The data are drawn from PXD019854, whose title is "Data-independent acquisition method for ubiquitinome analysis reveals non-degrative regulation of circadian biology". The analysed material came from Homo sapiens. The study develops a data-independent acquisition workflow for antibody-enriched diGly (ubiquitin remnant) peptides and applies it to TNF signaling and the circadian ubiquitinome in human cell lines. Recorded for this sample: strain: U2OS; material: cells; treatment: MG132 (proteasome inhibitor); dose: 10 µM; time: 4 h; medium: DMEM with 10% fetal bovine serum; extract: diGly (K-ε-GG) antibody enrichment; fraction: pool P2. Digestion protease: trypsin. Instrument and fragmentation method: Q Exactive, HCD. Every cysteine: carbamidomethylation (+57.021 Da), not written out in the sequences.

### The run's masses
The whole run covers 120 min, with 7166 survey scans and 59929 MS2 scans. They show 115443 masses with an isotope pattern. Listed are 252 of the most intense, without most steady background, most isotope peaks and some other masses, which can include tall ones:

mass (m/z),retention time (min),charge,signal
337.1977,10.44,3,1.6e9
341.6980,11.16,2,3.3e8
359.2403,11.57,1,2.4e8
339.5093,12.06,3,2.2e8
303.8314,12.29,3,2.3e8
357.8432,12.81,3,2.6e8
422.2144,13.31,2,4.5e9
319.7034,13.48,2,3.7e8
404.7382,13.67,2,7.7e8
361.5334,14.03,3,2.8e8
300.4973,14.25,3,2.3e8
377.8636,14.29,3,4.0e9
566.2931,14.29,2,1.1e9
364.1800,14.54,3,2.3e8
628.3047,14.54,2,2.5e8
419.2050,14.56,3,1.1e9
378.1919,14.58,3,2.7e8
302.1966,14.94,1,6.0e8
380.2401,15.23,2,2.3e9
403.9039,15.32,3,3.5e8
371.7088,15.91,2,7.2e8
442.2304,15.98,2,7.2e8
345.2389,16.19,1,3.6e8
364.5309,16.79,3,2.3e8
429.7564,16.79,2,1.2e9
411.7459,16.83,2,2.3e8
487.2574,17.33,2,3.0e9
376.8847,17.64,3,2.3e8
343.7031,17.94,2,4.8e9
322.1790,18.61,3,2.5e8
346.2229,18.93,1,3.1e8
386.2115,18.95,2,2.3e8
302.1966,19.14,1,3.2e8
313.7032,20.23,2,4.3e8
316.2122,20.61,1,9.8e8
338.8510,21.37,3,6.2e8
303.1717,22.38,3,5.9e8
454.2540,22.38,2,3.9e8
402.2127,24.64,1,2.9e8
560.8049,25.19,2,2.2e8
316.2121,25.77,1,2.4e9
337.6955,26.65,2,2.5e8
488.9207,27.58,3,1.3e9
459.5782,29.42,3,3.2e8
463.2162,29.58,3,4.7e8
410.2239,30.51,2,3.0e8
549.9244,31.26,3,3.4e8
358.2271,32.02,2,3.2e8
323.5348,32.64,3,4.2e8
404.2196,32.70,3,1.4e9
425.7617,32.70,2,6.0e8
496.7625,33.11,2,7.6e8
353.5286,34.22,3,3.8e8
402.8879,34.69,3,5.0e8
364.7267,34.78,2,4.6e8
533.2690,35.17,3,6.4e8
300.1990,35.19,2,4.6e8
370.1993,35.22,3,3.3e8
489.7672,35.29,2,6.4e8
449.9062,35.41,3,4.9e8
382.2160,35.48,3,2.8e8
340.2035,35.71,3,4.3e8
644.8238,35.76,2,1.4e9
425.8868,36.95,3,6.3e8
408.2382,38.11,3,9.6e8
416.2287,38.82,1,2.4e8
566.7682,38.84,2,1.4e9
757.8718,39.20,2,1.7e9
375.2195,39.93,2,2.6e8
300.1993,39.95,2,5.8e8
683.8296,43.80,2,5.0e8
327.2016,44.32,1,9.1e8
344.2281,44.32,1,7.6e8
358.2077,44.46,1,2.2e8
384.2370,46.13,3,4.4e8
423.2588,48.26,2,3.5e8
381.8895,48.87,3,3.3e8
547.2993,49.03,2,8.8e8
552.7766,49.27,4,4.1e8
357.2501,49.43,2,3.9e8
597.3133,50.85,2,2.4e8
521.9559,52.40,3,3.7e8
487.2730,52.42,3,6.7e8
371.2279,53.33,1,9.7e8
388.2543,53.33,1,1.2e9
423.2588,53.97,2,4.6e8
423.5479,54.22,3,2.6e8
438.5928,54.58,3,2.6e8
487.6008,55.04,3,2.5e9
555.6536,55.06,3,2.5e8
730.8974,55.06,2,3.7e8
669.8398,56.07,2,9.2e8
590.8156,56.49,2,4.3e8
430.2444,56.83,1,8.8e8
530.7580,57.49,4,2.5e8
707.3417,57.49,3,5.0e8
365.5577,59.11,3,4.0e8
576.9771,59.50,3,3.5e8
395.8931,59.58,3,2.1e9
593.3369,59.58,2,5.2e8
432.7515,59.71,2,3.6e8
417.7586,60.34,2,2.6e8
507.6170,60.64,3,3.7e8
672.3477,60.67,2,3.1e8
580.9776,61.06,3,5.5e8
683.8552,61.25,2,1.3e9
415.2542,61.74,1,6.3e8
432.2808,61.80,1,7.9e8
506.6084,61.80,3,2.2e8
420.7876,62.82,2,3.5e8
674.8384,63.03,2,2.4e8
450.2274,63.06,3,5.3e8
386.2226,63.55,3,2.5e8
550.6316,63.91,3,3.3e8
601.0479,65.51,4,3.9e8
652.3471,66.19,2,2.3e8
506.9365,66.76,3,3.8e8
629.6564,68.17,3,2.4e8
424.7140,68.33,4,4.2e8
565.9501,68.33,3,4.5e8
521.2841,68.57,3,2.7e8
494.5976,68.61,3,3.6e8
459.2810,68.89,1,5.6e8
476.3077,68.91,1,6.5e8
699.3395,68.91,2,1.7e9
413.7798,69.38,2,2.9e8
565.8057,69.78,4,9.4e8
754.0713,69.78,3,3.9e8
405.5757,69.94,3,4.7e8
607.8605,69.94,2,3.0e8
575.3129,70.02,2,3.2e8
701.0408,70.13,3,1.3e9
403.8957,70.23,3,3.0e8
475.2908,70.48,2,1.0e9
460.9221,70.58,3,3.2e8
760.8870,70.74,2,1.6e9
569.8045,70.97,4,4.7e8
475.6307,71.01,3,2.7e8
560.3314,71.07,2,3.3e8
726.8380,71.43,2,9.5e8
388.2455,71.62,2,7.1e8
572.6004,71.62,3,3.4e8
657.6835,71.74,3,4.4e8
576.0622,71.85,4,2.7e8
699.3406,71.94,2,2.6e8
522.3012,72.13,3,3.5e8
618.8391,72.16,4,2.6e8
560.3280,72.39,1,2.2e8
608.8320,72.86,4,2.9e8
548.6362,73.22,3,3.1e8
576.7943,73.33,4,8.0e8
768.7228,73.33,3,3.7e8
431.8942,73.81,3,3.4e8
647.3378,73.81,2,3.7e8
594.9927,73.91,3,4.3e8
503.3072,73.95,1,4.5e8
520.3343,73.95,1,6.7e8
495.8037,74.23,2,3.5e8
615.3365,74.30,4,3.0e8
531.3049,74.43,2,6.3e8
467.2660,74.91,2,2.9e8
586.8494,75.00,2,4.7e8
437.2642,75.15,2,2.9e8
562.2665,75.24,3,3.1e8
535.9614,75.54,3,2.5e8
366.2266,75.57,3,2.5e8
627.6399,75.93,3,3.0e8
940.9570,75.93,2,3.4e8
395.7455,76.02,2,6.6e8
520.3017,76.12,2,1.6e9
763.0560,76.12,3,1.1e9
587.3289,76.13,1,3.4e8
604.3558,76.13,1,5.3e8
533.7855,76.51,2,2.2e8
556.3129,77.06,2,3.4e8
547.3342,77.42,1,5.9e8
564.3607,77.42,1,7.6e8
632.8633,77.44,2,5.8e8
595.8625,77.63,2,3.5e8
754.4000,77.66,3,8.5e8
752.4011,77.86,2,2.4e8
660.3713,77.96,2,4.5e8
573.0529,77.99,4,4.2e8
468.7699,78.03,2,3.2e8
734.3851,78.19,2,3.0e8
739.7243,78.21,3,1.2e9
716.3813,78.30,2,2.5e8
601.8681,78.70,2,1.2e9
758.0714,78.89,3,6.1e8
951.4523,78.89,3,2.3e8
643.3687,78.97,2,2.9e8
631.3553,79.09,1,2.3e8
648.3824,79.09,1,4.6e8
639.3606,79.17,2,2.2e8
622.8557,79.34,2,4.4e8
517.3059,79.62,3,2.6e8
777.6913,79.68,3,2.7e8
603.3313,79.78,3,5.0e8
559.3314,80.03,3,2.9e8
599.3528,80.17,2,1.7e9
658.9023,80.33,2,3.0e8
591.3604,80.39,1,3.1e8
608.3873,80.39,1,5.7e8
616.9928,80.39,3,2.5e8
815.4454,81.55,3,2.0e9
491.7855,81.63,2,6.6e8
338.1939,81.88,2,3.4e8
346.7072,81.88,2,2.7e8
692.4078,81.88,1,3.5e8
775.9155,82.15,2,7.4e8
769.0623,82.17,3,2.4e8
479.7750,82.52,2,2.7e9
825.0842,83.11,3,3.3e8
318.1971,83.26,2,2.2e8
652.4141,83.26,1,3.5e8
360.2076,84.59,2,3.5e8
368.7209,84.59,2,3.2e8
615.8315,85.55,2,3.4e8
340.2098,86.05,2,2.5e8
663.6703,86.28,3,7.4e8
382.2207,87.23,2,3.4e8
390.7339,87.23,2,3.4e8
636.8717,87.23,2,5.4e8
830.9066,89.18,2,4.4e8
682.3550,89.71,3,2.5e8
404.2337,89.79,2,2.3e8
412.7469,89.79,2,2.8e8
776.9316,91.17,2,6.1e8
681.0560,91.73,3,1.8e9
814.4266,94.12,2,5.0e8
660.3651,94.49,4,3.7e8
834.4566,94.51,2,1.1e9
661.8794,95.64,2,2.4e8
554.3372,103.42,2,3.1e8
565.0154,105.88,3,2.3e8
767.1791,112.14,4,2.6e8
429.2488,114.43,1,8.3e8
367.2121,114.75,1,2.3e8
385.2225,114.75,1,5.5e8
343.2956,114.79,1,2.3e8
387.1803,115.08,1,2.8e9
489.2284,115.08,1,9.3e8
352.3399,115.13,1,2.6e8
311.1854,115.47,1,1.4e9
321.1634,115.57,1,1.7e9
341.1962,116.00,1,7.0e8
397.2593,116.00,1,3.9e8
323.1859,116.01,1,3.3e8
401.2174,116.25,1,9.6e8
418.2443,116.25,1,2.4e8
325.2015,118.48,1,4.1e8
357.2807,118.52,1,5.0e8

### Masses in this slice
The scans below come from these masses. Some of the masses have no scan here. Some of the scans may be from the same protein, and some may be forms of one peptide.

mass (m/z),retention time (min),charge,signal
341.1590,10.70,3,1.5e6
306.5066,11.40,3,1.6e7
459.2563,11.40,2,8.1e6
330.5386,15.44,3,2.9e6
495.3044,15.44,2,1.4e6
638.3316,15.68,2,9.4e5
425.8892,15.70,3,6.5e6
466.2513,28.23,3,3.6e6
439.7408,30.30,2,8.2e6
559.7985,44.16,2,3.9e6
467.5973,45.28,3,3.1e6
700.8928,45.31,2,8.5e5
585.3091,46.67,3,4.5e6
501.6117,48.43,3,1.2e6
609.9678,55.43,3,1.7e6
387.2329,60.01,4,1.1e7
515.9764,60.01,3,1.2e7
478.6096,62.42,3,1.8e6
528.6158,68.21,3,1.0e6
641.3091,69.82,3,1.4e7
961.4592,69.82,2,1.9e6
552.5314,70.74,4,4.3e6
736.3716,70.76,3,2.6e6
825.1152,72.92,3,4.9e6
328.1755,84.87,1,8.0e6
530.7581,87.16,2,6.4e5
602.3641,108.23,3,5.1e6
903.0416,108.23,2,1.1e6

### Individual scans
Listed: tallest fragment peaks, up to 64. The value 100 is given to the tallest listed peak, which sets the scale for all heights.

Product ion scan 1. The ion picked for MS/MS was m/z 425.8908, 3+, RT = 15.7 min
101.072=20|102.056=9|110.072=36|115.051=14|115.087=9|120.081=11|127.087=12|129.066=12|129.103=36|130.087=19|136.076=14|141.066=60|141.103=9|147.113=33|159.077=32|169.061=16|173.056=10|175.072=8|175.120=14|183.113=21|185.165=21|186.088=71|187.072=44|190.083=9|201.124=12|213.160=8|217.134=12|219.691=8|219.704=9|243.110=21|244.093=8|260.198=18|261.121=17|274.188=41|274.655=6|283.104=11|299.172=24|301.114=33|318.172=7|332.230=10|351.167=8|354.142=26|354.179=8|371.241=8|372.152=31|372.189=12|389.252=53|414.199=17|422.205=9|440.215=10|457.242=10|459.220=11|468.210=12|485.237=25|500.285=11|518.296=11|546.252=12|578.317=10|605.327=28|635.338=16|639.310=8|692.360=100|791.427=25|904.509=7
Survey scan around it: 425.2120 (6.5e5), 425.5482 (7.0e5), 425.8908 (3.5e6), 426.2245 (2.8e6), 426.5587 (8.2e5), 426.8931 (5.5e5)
Putative IDs:
#1 ADGQLVSSEK[+114.0429]K - 99%
What each peak is: 101.07: Imm-Q | 102.06: Imm-E | 129.10: y1-H2O | 130.09: y1-NH3 | 147.11: y1 | 159.08: a2 | 169.06: b2-H2O | 187.07: b2 | 244.09: b3 | 299.17: internal-GQL | 301.11: internal-DGQ | 354.14: b4-H2O | 371.24: y2-H2O | 372.15: b4 | 389.25: y2 | 414.20: internal-DGQL | 457.24: a5 | 459.22: internal-SEK[+114.0429] | 468.21: b5-NH3 | 485.24: b5 | 500.29: y3-H2O | 518.30: y3 | 546.25: internal-SSEK[+114.0429] | 605.33: y4 | 692.36: y5 | 791.43: y6 | 904.51: y7

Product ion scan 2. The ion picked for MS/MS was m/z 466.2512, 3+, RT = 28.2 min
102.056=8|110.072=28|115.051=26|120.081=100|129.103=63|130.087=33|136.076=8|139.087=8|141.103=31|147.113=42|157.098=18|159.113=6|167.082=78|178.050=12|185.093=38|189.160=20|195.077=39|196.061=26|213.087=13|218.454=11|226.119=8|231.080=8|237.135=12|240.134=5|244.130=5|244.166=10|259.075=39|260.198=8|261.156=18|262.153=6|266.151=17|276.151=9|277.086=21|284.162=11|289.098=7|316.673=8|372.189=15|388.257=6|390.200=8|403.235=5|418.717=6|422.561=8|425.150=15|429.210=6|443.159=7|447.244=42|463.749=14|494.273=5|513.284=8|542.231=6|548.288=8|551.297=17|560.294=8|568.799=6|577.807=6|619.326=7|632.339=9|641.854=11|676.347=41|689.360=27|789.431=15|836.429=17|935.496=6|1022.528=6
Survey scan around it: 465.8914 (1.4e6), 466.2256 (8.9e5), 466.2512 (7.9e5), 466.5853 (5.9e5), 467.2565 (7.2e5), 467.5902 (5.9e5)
Putative IDs:
#1 K[+114.0429]EVHLGACGALK - 99%
What each peak is: 102.06: Imm-E | 110.07: Imm-H | 129.10: y1-H2O | 130.09: y1-NH3 | 147.11: y1 | 260.20: y2 | 289.10: internal-GAC | 372.19: b2 | 388.26: y4 | 463.75: y9^2 | 513.28: y10^2 | 548.29: y5 | 568.80: y11-H2O^2 | 577.81: y11^2 | 619.33: y6 | 676.35: y7 | 789.43: y8

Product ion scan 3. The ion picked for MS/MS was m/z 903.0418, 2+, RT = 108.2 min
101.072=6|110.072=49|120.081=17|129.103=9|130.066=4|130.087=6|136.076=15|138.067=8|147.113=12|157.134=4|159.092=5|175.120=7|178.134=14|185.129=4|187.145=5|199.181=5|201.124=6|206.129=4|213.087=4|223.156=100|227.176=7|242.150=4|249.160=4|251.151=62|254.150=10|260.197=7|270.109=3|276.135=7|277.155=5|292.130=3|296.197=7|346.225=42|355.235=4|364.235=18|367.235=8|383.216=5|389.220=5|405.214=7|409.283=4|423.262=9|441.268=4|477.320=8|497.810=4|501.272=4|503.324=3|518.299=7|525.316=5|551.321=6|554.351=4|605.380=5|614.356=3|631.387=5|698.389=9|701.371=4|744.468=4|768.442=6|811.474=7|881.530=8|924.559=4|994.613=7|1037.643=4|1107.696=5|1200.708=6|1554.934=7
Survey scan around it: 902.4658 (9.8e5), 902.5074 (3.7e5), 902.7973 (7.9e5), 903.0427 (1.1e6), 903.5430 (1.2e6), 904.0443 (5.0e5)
Putative IDs:
#1 HILLQYLILFQYLK - 99%
What each peak is: 101.07: Imm-Q | 110.07: Imm-H | 120.08: Imm-F | 129.10: y1-H2O | 130.09: y1-NH3 | 136.08: Imm-Y | 147.11: y1 | 199.18: internal-IL-CO | 223.16: a2 | 227.18: internal-IL | 242.15: internal-LQ | 249.16: internal-YL-CO | 251.15: b2 | 260.20: y2 | 276.14: internal-FQ | 277.16: internal-YL | 292.13: internal-QY | 346.23: b3-H2O | 355.24: internal-LLQ | 364.24: b3 | 389.22: internal-LFQ | 405.21: internal-LQY | 423.26: y3 | 441.27: b7^2 | 477.32: b4 | 497.81: b8^2 | 503.32: internal-YLIL | 518.30: internal-LLQY | 551.32: y4 | 554.35: b9^2 | 605.38: b5 | 698.39: y5 | 768.44: b6 | 811.47: y6 | 881.53: b7 | 924.56: y7 | 994.61: b8 | 1037.64: y8 | 1107.70: b9 | 1200.71: y9 | 1554.93: y12

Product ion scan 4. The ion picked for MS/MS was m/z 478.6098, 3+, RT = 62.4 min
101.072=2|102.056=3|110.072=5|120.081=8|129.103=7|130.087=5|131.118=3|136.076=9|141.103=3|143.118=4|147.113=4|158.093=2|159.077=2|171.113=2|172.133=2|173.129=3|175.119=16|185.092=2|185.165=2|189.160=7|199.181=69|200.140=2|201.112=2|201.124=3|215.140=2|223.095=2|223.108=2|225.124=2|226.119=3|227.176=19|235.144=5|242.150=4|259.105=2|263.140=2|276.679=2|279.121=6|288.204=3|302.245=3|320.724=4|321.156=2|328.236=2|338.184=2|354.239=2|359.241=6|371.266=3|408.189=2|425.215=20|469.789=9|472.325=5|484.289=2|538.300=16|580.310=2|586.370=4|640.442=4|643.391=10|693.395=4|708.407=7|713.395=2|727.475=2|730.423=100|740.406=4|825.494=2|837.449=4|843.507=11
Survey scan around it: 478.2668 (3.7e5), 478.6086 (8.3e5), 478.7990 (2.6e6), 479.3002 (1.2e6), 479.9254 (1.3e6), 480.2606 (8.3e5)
Putative IDs:
#1 IQK[+114.0429]IEGLISYR - 99%
What each peak is: 101.07: Imm-Q | 102.06: Imm-E | 136.08: Imm-Y | 158.09: y1-NH3 | 175.12: y1 | 225.12: b2-NH3 | 242.15: b2 | 321.16: y2-NH3 | 338.18: y2 | 408.19: y3-NH3 | 425.22: y3 | 484.29: b3 | 538.30: y4 | 708.41: y6 | 837.45: y7

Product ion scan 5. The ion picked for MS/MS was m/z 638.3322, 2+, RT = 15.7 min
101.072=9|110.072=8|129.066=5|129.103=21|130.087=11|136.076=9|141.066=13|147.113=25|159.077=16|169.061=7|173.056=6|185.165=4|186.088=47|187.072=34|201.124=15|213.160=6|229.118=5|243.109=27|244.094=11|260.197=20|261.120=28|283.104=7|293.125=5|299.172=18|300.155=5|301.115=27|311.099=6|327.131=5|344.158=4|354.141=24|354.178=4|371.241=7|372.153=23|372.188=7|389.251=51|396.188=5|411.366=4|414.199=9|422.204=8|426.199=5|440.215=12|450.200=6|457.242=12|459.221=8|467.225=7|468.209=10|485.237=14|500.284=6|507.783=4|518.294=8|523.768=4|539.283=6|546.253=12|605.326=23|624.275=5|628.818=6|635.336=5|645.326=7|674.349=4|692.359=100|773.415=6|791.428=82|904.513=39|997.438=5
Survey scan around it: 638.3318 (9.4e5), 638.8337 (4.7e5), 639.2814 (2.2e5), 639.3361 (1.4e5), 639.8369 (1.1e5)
Same neutral mass as scan 1, at another charge and at about the same time. The peaks in common include scan 1's b5, y1, y2, y3, y4, y5, y6 and y7.
Putative IDs:
#1 ADGQLVSSEK[+114.0429]K - 99%
What each peak is: 101.07: Imm-Q | 129.10: y1-H2O | 130.09: y1-NH3 | 147.11: y1 | 159.08: a2 | 169.06: b2-H2O | 173.06: internal-DG | 185.17: internal-LV-CO | 186.09: internal-GQ | 187.07: b2 | 213.16: internal-LV | 244.09: b3 | 299.17: internal-GQL | 301.12: internal-DGQ | 344.16: a4 | 354.14: b4-H2O | 354.18: internal-EK[+114.0429]-H2O | 371.24: y2-H2O | 372.15: b4 | 372.19: internal-EK[+114.0429] | 389.25: y2 | 414.20: internal-DGQL | 457.24: a5 | 459.22: internal-SEK[+114.0429] | 467.23: b5-H2O | 468.21: b5-NH3 | 485.24: b5 | 500.28: y3-H2O | 507.78: y8-H2O^2 | 518.29: y3 | 546.25: internal-SSEK[+114.0429] | 605.33: y4 | 674.35: y5-H2O | 692.36: y5 | 773.42: y6-H2O | 791.43: y6 | 904.51: y7

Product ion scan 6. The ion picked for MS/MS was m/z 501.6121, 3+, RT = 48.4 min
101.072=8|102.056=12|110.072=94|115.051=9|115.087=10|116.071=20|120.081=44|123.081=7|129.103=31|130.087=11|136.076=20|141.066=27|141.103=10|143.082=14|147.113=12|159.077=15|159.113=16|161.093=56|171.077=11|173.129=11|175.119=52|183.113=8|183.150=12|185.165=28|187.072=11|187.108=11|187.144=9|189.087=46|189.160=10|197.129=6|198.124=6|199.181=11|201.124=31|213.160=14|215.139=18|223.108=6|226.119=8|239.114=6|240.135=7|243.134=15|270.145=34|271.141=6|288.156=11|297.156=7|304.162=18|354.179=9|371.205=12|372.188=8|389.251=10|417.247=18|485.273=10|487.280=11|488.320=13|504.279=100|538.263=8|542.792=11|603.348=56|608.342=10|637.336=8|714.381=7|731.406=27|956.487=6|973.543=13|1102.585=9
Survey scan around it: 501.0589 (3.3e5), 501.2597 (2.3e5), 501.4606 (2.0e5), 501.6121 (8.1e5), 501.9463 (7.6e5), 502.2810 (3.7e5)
Putative IDs:
#1 TSVLEK[+114.0429]QVSLER - 99%
What each peak is: 101.07: Imm-Q | 102.06: Imm-E | 159.11: internal-SV-CO | 161.09: a2 | 171.08: b2-H2O | 173.13: internal-SL-CO | 175.12: y1 | 183.11: internal-SL-H2O | 185.17: internal-VL-CO | 187.11: internal-SV | 189.09: b2 | 201.12: internal-SL | 213.16: internal-VL | 215.14: internal-LE-CO | 243.13: internal-LE | 270.15: b3-H2O | 288.16: b3 | 304.16: y2 | 354.18: internal-EK[+114.0429]-H2O | 371.21: internal-K[+114.0429]Q | 372.19: internal-EK[+114.0429] | 417.25: y3 | 485.27: internal-LEK[+114.0429] | 487.28: y7^2 | 504.28: y4 | 542.79: y8-H2O^2 | 603.35: y5 | 608.34: y9^2 | 714.38: y6-NH3 | 731.41: y6 | 973.54: y7 | 1102.59: y8

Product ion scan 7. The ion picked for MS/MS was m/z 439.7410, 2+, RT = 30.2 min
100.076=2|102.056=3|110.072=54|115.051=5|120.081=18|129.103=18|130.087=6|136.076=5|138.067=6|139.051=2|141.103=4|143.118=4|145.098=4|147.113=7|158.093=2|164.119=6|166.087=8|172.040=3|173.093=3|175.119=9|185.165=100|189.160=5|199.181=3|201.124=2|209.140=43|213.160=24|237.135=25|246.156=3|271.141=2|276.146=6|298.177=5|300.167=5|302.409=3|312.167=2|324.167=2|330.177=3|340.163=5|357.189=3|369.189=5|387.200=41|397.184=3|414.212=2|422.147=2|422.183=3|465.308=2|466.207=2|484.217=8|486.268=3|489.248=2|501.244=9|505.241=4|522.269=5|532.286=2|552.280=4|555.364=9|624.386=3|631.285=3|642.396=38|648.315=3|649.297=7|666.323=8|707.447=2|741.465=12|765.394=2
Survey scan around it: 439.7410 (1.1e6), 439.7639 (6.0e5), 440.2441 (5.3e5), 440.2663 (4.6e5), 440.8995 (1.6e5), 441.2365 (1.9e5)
Putative IDs: unidentified

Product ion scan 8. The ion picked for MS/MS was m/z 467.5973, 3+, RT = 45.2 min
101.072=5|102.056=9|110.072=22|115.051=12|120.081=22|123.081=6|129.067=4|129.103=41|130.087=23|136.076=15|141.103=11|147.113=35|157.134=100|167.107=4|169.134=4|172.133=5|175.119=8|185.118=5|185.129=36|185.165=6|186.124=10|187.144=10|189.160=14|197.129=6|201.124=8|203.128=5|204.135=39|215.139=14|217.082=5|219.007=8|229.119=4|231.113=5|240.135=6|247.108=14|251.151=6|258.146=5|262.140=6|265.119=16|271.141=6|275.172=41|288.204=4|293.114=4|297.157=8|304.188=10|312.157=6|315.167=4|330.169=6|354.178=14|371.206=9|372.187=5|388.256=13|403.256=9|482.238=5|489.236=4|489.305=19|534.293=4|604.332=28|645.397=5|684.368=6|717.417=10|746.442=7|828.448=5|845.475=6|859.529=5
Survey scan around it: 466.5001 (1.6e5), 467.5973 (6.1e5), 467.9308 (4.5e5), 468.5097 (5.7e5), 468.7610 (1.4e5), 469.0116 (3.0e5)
Putative IDs:
#1 ALEK[+114.0429]QIDTLAGK - 99%
What each peak is: 101.07: Imm-Q | 102.06: Imm-E | 129.07: internal-AG | 129.10: y1-H2O | 130.09: y1-NH3 | 147.11: y1 | 157.13: a2 | 185.13: b2 | 186.12: y2-H2O | 187.14: internal-TL-CO | 197.13: internal-TL-H2O | 201.12: internal-ID-CO | 204.14: y2 | 215.14: internal-TL | 217.08: internal-DT | 229.12: internal-ID | 258.15: y3-NH3 | 275.17: y3 | 312.16: internal-IDT-H2O | 330.17: internal-IDT | 354.18: internal-EK[+114.0429]-H2O | 371.21: internal-K[+114.0429]Q | 372.19: internal-EK[+114.0429] | 388.26: y4 | 489.31: y5 | 604.33: y6 | 684.37: b5 | 717.42: y7 | 828.45: y8-NH3 | 845.48: y8

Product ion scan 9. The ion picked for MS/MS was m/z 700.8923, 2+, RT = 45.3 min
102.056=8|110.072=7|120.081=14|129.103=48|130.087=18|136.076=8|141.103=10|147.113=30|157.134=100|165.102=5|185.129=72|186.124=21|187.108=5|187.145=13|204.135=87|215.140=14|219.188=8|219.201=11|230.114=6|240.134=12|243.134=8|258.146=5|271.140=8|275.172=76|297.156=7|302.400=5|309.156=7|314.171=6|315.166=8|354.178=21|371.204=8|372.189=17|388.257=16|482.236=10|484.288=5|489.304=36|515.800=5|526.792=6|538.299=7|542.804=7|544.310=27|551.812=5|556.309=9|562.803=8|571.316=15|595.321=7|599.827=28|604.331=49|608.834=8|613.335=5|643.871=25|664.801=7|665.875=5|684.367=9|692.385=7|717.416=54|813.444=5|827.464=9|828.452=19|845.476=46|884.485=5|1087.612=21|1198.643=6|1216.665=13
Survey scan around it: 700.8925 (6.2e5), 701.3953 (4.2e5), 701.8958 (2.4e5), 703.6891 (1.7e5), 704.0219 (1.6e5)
Same neutral mass as scan 8, at another charge and at about the same time. The peaks in common include scan 8's y1, y2, y3, y4, y5, y6, y7 and y8.
Putative IDs:
#1 ALEK[+114.0429]QIDTLAGK - 99%
What each peak is: 102.06: Imm-E | 129.10: y1-H2O | 130.09: y1-NH3 | 147.11: y1 | 157.13: a2 | 185.13: b2 | 186.12: y2-H2O | 187.11: y2-NH3 | 187.15: internal-TL-CO | 204.14: y2 | 215.14: internal-TL | 243.13: internal-LE | 258.15: y3-NH3 | 275.17: y3 | 314.17: b3 | 354.18: internal-EK[+114.0429]-H2O | 371.20: internal-K[+114.0429]Q | 372.19: internal-EK[+114.0429] | 388.26: y4 | 484.29: internal-K[+114.0429]QI | 489.30: y5 | 538.30: b4-H2O | 544.31: y9^2 | 556.31: b4 | 599.83: y10-H2O^2 | 604.33: y6 | 608.83: y10^2 | 613.34: internal-LEK[+114.0429]Q | 684.37: b5 | 692.39: precursor-NH3^2 | 717.42: y7 | 827.46: y8-H2O | 828.45: y8-NH3 | 845.48: y8 | 1087.61: y9 | 1198.64: y10-H2O | 1216.67: y10

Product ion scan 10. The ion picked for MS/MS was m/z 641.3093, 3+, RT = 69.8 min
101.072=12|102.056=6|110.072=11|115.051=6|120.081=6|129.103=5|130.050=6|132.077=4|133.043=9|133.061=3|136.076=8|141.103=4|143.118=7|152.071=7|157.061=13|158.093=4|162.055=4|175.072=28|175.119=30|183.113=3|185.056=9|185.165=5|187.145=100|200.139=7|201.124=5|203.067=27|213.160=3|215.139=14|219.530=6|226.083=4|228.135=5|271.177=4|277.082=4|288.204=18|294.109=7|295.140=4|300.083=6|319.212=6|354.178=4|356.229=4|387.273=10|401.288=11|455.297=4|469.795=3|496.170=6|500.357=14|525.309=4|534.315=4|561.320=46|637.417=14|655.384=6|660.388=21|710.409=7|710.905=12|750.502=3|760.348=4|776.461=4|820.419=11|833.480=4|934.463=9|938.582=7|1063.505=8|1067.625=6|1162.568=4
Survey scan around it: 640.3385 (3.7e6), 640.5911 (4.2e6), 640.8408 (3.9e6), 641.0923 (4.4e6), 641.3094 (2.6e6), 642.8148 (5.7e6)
Putative IDs:
#1 DSDSK[+114.0429]LVENCVCLLR - 99%
What each peak is: 102.06: Imm-E | 133.04: Imm-C(cam) | 158.09: y1-NH3 | 175.07: a2 | 175.12: y1 | 185.06: b2-H2O | 203.07: b2 | 271.18: y2-NH3 | 288.20: y2 | 300.08: b3-H2O | 401.29: y3 | 455.30: internal-K[+114.0429]LV | 561.32: y4 | 660.39: y5 | 760.35: b6 | 820.42: y6 | 934.46: y7 | 1063.51: y8 | 1162.57: y9

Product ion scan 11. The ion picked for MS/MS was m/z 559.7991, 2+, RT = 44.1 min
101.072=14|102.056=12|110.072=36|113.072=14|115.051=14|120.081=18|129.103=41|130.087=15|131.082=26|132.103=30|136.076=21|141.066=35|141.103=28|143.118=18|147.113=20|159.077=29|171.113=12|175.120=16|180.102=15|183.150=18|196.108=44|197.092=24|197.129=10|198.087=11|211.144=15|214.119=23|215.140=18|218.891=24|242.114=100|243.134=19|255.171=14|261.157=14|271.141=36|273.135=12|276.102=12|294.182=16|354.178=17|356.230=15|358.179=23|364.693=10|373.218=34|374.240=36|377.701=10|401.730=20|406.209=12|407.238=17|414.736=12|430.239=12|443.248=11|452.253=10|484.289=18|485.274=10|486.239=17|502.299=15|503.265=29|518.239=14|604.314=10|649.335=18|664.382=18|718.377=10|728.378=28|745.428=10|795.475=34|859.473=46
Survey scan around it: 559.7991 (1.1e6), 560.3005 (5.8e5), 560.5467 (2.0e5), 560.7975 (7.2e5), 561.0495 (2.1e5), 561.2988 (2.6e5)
Putative IDs:
#1 GTTPLM[+15.9949]QK[+114.0429]I - 85%
What each peak is: 101.07: Imm-Q | 131.08: a2 | 132.10: y1 | 141.07: b2-H2O | 159.08: b2 | 242.11: b3-H2O | 356.23: y2-H2O | 358.18: internal-PLM[+15.9949] | 374.24: y2 | 430.24: y6^2 | 452.25: b5-H2O | 484.29: y3-H2O | 485.27: y3-NH3 | 486.24: internal-PLM[+15.9949]Q | 502.30: y3 | 518.24: internal-M[+15.9949]QK[+114.0429] | 649.34: y4 | 728.38: internal-PLM[+15.9949]QK[+114.0429] | 795.48: y6-CH4SO | 859.47: y6

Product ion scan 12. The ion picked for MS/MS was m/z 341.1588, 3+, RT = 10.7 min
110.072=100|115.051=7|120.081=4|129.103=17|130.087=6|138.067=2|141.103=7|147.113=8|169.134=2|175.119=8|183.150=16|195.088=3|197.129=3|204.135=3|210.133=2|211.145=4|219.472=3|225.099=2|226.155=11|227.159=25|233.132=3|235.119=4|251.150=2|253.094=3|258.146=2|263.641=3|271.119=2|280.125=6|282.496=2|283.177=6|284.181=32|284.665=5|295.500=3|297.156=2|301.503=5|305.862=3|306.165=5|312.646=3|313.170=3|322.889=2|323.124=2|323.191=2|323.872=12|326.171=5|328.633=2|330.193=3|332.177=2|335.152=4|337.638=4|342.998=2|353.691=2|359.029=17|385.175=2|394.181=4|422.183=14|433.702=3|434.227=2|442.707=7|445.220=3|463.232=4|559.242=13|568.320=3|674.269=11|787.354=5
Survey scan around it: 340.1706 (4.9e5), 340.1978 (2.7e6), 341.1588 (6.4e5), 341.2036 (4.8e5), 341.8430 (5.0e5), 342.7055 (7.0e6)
Putative IDs:
#1 HPLDHSCR - 99%
What each peak is: 110.07: Imm-H | 175.12: y1 | 183.15: internal-PL-CO | 211.15: internal-PL | 225.10: internal-HS | 235.12: b2 | 253.09: internal-DH | 271.12: y4-H2O^2 | 280.13: y4^2 | 326.17: internal-PLD | 328.63: y5-H2O^2 | 330.19: b3-H2O | 335.15: y2 | 337.64: y5^2 | 385.18: y6-H2O^2 | 394.18: y6^2 | 422.18: y3 | 433.70: y7-H2O^2 | 442.71: y7^2 | 445.22: b4-H2O | 463.23: b4 | 559.24: y4 | 674.27: y5 | 787.35: y6

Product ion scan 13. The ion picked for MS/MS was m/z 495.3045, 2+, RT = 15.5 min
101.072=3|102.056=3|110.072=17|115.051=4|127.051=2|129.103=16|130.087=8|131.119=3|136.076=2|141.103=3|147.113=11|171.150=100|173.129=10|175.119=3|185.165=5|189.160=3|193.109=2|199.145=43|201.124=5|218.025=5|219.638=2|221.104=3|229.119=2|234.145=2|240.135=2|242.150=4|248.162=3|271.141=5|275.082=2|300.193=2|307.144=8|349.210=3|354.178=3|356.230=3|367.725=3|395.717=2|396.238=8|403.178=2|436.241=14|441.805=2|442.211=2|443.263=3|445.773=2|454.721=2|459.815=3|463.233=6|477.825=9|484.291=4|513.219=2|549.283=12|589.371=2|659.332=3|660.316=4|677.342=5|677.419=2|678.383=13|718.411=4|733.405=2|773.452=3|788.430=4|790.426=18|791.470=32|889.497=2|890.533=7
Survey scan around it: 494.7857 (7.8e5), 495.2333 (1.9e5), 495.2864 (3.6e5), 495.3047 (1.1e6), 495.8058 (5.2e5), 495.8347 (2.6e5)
Putative IDs:
#1 VVLK[+114.0429]STTK - 99%
What each peak is: 129.10: y1-H2O | 130.09: y1-NH3 | 147.11: y1 | 171.15: a2 | 199.15: b2 | 248.16: y2 | 349.21: y3 | 356.23: internal-LK[+114.0429] | 396.24: y6^2 | 436.24: y4 | 443.26: internal-LK[+114.0429]S | 445.77: y7^2 | 678.38: y5 | 773.45: y6-H2O | 791.47: y6 | 890.53: y7

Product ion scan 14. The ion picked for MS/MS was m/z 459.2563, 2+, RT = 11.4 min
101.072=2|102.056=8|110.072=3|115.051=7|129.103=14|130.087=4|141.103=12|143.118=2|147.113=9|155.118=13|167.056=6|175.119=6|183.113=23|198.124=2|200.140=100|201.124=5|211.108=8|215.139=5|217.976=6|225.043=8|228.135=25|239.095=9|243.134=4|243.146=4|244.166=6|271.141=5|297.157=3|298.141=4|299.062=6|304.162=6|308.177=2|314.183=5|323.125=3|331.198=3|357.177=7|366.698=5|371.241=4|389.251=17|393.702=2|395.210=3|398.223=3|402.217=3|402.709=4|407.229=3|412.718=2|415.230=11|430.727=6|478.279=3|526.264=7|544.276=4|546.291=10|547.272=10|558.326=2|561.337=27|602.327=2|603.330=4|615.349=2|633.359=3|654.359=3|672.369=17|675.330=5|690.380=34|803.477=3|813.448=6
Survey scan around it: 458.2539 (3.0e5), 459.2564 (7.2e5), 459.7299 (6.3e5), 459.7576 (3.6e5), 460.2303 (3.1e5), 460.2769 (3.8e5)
Putative IDs:
#1 NLETAK[+114.0429]K - 99%
What each peak is: 102.06: Imm-E | 129.10: y1-H2O | 130.09: y1-NH3 | 147.11: y1 | 200.14: a2 | 211.11: b2-NH3 | 215.14: internal-LE-CO | 228.14: b2 | 243.13: internal-LE | 314.18: internal-AK[+114.0429] | 357.18: b3 | 371.24: y2-H2O | 389.25: y2 | 415.23: internal-TAK[+114.0429] | 544.28: internal-ETAK[+114.0429] | 561.34: y4 | 672.37: y5-H2O | 690.38: y5

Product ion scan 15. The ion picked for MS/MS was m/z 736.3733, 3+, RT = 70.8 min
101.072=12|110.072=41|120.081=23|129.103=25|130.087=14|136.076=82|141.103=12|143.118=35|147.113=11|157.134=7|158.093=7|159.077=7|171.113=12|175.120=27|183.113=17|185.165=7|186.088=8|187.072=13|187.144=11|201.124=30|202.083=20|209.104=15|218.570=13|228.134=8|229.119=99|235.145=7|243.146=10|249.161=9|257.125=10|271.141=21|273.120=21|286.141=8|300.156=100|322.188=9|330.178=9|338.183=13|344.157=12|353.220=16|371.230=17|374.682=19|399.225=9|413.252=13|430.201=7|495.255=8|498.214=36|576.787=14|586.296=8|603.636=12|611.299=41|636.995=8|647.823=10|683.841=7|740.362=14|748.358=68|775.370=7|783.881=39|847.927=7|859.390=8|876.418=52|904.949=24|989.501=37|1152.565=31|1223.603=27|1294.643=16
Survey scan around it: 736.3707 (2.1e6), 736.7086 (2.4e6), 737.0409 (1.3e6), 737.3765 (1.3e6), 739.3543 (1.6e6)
Putative IDs:
#1 LDAVK[+114.0429]SNAAAYLQHLCYR - 99%
What each peak is: 101.07: Imm-Q | 110.07: Imm-H | 136.08: Imm-Y | 143.12: internal-AV-CO | 158.09: y1-NH3 | 159.08: internal-DA-CO | 171.11: internal-AV | 175.12: y1 | 186.09: internal-NA | 187.07: internal-DA | 201.12: a2 | 202.08: internal-SN | 229.12: b2 | 257.13: internal-NAA | 273.12: internal-SNA | 286.14: internal-DAV | 300.16: b3 | 330.18: internal-K[+114.0429]S | 338.18: y2 | 344.16: internal-SNAA | 371.23: a4 | 374.68: y5^2 | 399.23: b4 | 413.25: internal-AVK[+114.0429] | 430.20: y6-NH3^2 | 495.26: y7^2 | 498.21: y3 | 576.79: y8^2 | 611.30: y4 | 647.82: y10^2 | 740.36: y12^2 | 748.36: y5 | 775.37: y13-NH3^2 | 783.88: y13^2 | 859.39: y6-NH3 | 876.42: y6 | 904.95: y14^2 | 989.50: y7 | 1152.57: y8 | 1223.60: y9 | 1294.64: y10

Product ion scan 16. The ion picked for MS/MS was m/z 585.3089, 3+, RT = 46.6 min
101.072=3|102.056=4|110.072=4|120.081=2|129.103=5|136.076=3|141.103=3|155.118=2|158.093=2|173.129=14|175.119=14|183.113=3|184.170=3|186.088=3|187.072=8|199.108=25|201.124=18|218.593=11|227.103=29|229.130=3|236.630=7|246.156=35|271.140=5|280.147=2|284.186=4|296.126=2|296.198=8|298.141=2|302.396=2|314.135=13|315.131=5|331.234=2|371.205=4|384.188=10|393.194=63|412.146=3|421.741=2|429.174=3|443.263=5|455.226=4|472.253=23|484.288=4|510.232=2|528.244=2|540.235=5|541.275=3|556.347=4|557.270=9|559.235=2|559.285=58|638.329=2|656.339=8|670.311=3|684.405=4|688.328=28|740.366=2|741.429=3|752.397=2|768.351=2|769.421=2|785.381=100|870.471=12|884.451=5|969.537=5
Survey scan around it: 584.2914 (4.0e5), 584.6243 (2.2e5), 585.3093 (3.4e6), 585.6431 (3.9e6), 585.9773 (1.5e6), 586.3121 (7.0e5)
Putative IDs:
#1 LSLK[+114.0429]QGEVPESPEAR - 99%
What each peak is: 101.07: Imm-Q | 102.06: Imm-E | 158.09: y1-NH3 | 173.13: a2 | 175.12: y1 | 183.11: b2-H2O | 186.09: internal-QG | 187.07: internal-GE | 199.11: internal-PE-CO | 201.12: b2 | 227.10: internal-PE | 229.13: y2-NH3 | 236.63: y4^2 | 246.16: y2 | 271.14: y5-H2O^2 | 280.15: y5^2 | 296.13: internal-PES-H2O | 296.20: b3-H2O | 298.14: internal-PEA | 314.14: internal-PES | 315.13: internal-QGE | 371.21: internal-K[+114.0429]Q | 384.19: y7-H2O^2 | 393.19: y7^2 | 443.26: internal-SLK[+114.0429] | 455.23: y4-NH3 | 472.25: y4 | 484.29: internal-LK[+114.0429]Q | 540.24: internal-PESPE | 541.28: y5-H2O | 556.35: b4 | 557.27: internal-K[+114.0429]QGE | 559.29: y5 | 670.31: y6-H2O | 684.41: b5 | 688.33: y6 | 741.43: b6 | 768.35: y7-NH3 | 785.38: y7 | 870.47: b7 | 884.45: y8 | 969.54: b8

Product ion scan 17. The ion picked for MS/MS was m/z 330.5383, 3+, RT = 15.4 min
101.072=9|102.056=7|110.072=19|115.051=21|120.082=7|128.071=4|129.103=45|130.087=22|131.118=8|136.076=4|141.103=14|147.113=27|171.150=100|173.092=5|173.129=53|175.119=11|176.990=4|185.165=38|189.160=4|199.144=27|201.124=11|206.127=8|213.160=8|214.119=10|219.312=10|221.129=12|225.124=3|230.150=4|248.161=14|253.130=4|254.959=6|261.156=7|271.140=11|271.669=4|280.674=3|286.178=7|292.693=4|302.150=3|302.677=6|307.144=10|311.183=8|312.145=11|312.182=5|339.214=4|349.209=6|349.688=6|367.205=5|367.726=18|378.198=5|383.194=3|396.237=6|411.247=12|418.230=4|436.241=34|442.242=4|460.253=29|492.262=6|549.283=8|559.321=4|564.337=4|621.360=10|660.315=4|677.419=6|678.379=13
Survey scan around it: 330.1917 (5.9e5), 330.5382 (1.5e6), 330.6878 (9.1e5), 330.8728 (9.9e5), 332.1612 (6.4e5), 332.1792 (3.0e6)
Same neutral mass as scan 13, at another charge and at about the same time. The peaks in common include scan 13's b2, y1, y2, y3, y4, y5 and y6^2.
Putative IDs:
#1 VVLK[+114.0429]STTK - 99%
What each peak is: 129.10: y1-H2O | 130.09: y1-NH3 | 147.11: y1 | 171.15: a2 | 199.14: b2 | 230.15: y2-H2O | 248.16: y2 | 349.21: y3 | 396.24: y6^2 | 418.23: y4-H2O | 436.24: y4 | 678.38: y5

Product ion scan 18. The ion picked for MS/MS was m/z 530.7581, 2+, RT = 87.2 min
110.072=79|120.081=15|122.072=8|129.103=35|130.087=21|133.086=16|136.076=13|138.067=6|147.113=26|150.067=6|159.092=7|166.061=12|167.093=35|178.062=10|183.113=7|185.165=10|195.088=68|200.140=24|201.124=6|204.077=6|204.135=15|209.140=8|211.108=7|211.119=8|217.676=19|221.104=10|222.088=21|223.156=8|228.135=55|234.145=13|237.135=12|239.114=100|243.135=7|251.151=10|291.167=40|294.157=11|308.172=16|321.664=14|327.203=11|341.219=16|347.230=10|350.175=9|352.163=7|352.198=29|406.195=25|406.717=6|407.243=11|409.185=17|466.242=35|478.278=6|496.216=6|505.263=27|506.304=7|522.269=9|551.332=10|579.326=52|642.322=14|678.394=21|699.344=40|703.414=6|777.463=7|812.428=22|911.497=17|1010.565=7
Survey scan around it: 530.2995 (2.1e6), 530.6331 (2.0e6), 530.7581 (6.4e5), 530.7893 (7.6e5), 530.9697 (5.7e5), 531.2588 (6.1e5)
Putative IDs: no confident match

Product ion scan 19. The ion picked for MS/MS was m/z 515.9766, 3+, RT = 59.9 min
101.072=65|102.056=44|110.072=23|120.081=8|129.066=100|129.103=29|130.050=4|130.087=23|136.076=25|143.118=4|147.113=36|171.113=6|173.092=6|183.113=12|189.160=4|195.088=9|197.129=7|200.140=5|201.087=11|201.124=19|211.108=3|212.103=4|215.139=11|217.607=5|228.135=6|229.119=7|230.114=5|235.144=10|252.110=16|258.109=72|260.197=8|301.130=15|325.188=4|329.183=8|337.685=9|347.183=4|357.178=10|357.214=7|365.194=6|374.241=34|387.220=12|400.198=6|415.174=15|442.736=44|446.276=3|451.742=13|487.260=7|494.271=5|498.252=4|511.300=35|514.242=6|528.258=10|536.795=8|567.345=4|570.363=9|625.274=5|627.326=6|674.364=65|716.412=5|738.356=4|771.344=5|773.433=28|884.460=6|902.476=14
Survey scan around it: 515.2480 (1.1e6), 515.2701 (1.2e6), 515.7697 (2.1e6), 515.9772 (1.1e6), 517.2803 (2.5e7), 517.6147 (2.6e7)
Putative IDs:
#1 ELIGK[+114.0429]HAIPNLVK - 90%
What each peak is: 102.06: a1 | 110.07: Imm-H | 129.10: y1-H2O | 130.09: y1-NH3 | 147.11: y1 | 215.14: a2 | 446.28: y8^2 | 567.35: y9^2 | 570.36: y5

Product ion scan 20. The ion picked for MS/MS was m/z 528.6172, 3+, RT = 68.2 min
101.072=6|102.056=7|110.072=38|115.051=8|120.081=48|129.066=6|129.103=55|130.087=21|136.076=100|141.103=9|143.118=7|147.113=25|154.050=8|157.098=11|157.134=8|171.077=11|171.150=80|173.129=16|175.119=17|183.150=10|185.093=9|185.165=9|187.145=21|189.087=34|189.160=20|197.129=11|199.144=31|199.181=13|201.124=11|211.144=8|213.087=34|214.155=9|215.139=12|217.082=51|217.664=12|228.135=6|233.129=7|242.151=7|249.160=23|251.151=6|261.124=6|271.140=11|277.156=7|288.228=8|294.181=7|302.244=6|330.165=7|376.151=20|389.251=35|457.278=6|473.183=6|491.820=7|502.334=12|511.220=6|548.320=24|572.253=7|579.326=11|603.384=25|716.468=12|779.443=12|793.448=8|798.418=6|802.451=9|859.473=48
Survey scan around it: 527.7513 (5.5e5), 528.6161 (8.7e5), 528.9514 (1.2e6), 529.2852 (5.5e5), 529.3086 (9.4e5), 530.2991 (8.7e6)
Putative IDs:
#1 SELPDYYLTIK[+114.0429]K - 99%
What each peak is: 102.06: Imm-E | 129.10: y1-H2O | 130.09: y1-NH3 | 136.08: Imm-Y | 147.11: y1 | 189.09: a2 | 217.08: b2 | 330.17: b3 | 376.15: internal-PDY | 389.25: y2 | 457.28: internal-TIK[+114.0429] | 502.33: y3 | 603.38: y4 | 716.47: y5

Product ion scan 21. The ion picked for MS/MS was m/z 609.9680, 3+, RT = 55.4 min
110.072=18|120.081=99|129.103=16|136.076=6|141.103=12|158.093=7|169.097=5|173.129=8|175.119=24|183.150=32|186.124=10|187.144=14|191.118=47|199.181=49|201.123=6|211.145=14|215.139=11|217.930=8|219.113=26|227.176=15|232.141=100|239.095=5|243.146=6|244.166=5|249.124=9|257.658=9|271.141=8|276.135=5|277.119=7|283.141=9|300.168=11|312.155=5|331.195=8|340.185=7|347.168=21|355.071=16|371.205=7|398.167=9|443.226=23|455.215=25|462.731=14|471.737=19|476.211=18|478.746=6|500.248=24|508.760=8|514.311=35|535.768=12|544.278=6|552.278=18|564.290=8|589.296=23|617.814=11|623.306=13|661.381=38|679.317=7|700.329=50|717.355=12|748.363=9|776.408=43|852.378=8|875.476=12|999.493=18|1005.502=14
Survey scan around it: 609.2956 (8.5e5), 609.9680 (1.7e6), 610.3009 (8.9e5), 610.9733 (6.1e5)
Putative IDs:
#1 PIEDPANDTVDFPK[+114.0429]R - 99%
What each peak is: 120.08: Imm-F | 158.09: y1-NH3 | 175.12: y1 | 183.15: a2 | 211.15: b2 | 257.66: y3^2 | 283.14: internal-PAN | 331.20: y4^2 | 340.19: b3 | 398.17: internal-DPAN | 455.22: b4 | 514.31: y3 | 623.31: b6 | 661.38: y4 | 776.41: y5 | 852.38: b8 | 875.48: y6

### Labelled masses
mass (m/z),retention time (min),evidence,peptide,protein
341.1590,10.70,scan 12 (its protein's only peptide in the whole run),HPLDHSCR,ZFAND2A (rests on one peptide)
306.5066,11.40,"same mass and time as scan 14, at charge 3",NLETAK[+114.0429]K,PBRM1
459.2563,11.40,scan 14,NLETAK[+114.0429]K,PBRM1
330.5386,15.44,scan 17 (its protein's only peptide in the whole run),VVLK[+114.0429]STTK,CHTOP (rests on one peptide)
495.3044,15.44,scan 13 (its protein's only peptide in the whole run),VVLK[+114.0429]STTK,CHTOP (rests on one peptide)
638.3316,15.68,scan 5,ADGQLVSSEK[+114.0429]K,SP140L
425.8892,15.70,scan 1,ADGQLVSSEK[+114.0429]K,SP140L
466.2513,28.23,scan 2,K[+114.0429]EVHLGACGALK,CTNND1
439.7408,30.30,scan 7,not assigned,-
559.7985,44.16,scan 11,GTTPLM[+15.9949]QK[+114.0429]I,a variant or close relative of CTNND1
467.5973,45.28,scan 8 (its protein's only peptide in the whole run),ALEK[+114.0429]QIDTLAGK,KCNN4 (rests on one peptide)
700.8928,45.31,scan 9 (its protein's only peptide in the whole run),ALEK[+114.0429]QIDTLAGK,KCNN4 (rests on one peptide)
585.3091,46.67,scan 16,LSLK[+114.0429]QGEVPESPEAR,SP140L
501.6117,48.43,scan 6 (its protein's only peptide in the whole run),TSVLEK[+114.0429]QVSLER,CEP57 (rests on one peptide)
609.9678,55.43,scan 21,PIEDPANDTVDFPK[+114.0429]R,CTNND1
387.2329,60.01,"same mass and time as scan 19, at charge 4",ELIGK[+114.0429]HAIPNLVK,CTNND1
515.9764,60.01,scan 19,ELIGK[+114.0429]HAIPNLVK,CTNND1
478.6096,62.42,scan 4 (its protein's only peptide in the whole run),IQK[+114.0429]IEGLISYR,SLC30A5 (rests on one peptide)
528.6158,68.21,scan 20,SELPDYYLTIK[+114.0429]K,PBRM1
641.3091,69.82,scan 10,DSDSK[+114.0429]LVENCVCLLR,CTNND1
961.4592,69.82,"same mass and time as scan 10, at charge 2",DSDSK[+114.0429]LVENCVCLLR,CTNND1
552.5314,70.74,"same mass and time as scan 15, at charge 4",LDAVK[+114.0429]SNAAAYLQHLCYR,CTNND1
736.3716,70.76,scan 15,LDAVK[+114.0429]SNAAAYLQHLCYR,CTNND1
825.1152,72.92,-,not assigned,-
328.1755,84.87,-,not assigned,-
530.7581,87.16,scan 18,not assigned,-
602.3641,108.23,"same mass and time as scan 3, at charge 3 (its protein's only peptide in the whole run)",HILLQYLILFQYLK,THOC1 (rests on one peptide)
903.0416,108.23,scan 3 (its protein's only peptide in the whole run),HILLQYLILFQYLK,THOC1 (rests on one peptide)

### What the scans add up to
- Scans 1, 5 and 16: 2 peptides of Nuclear body protein SP140-like protein (SP140L, Q9H930). These scans cover residues 170-184 and 239-249 of its 580 residues.
- Scans 2, 10, 11, 15, 19 and 21: 6 peptides of Catenin delta-1 (CTNND1, O60716) or of its close relatives.
- Scans 14 and 20: 2 peptides of Protein polybromo-1 (PBRM1, Q86U86). These scans cover residues 691-702 and 1419-1425 of its 1689 residues.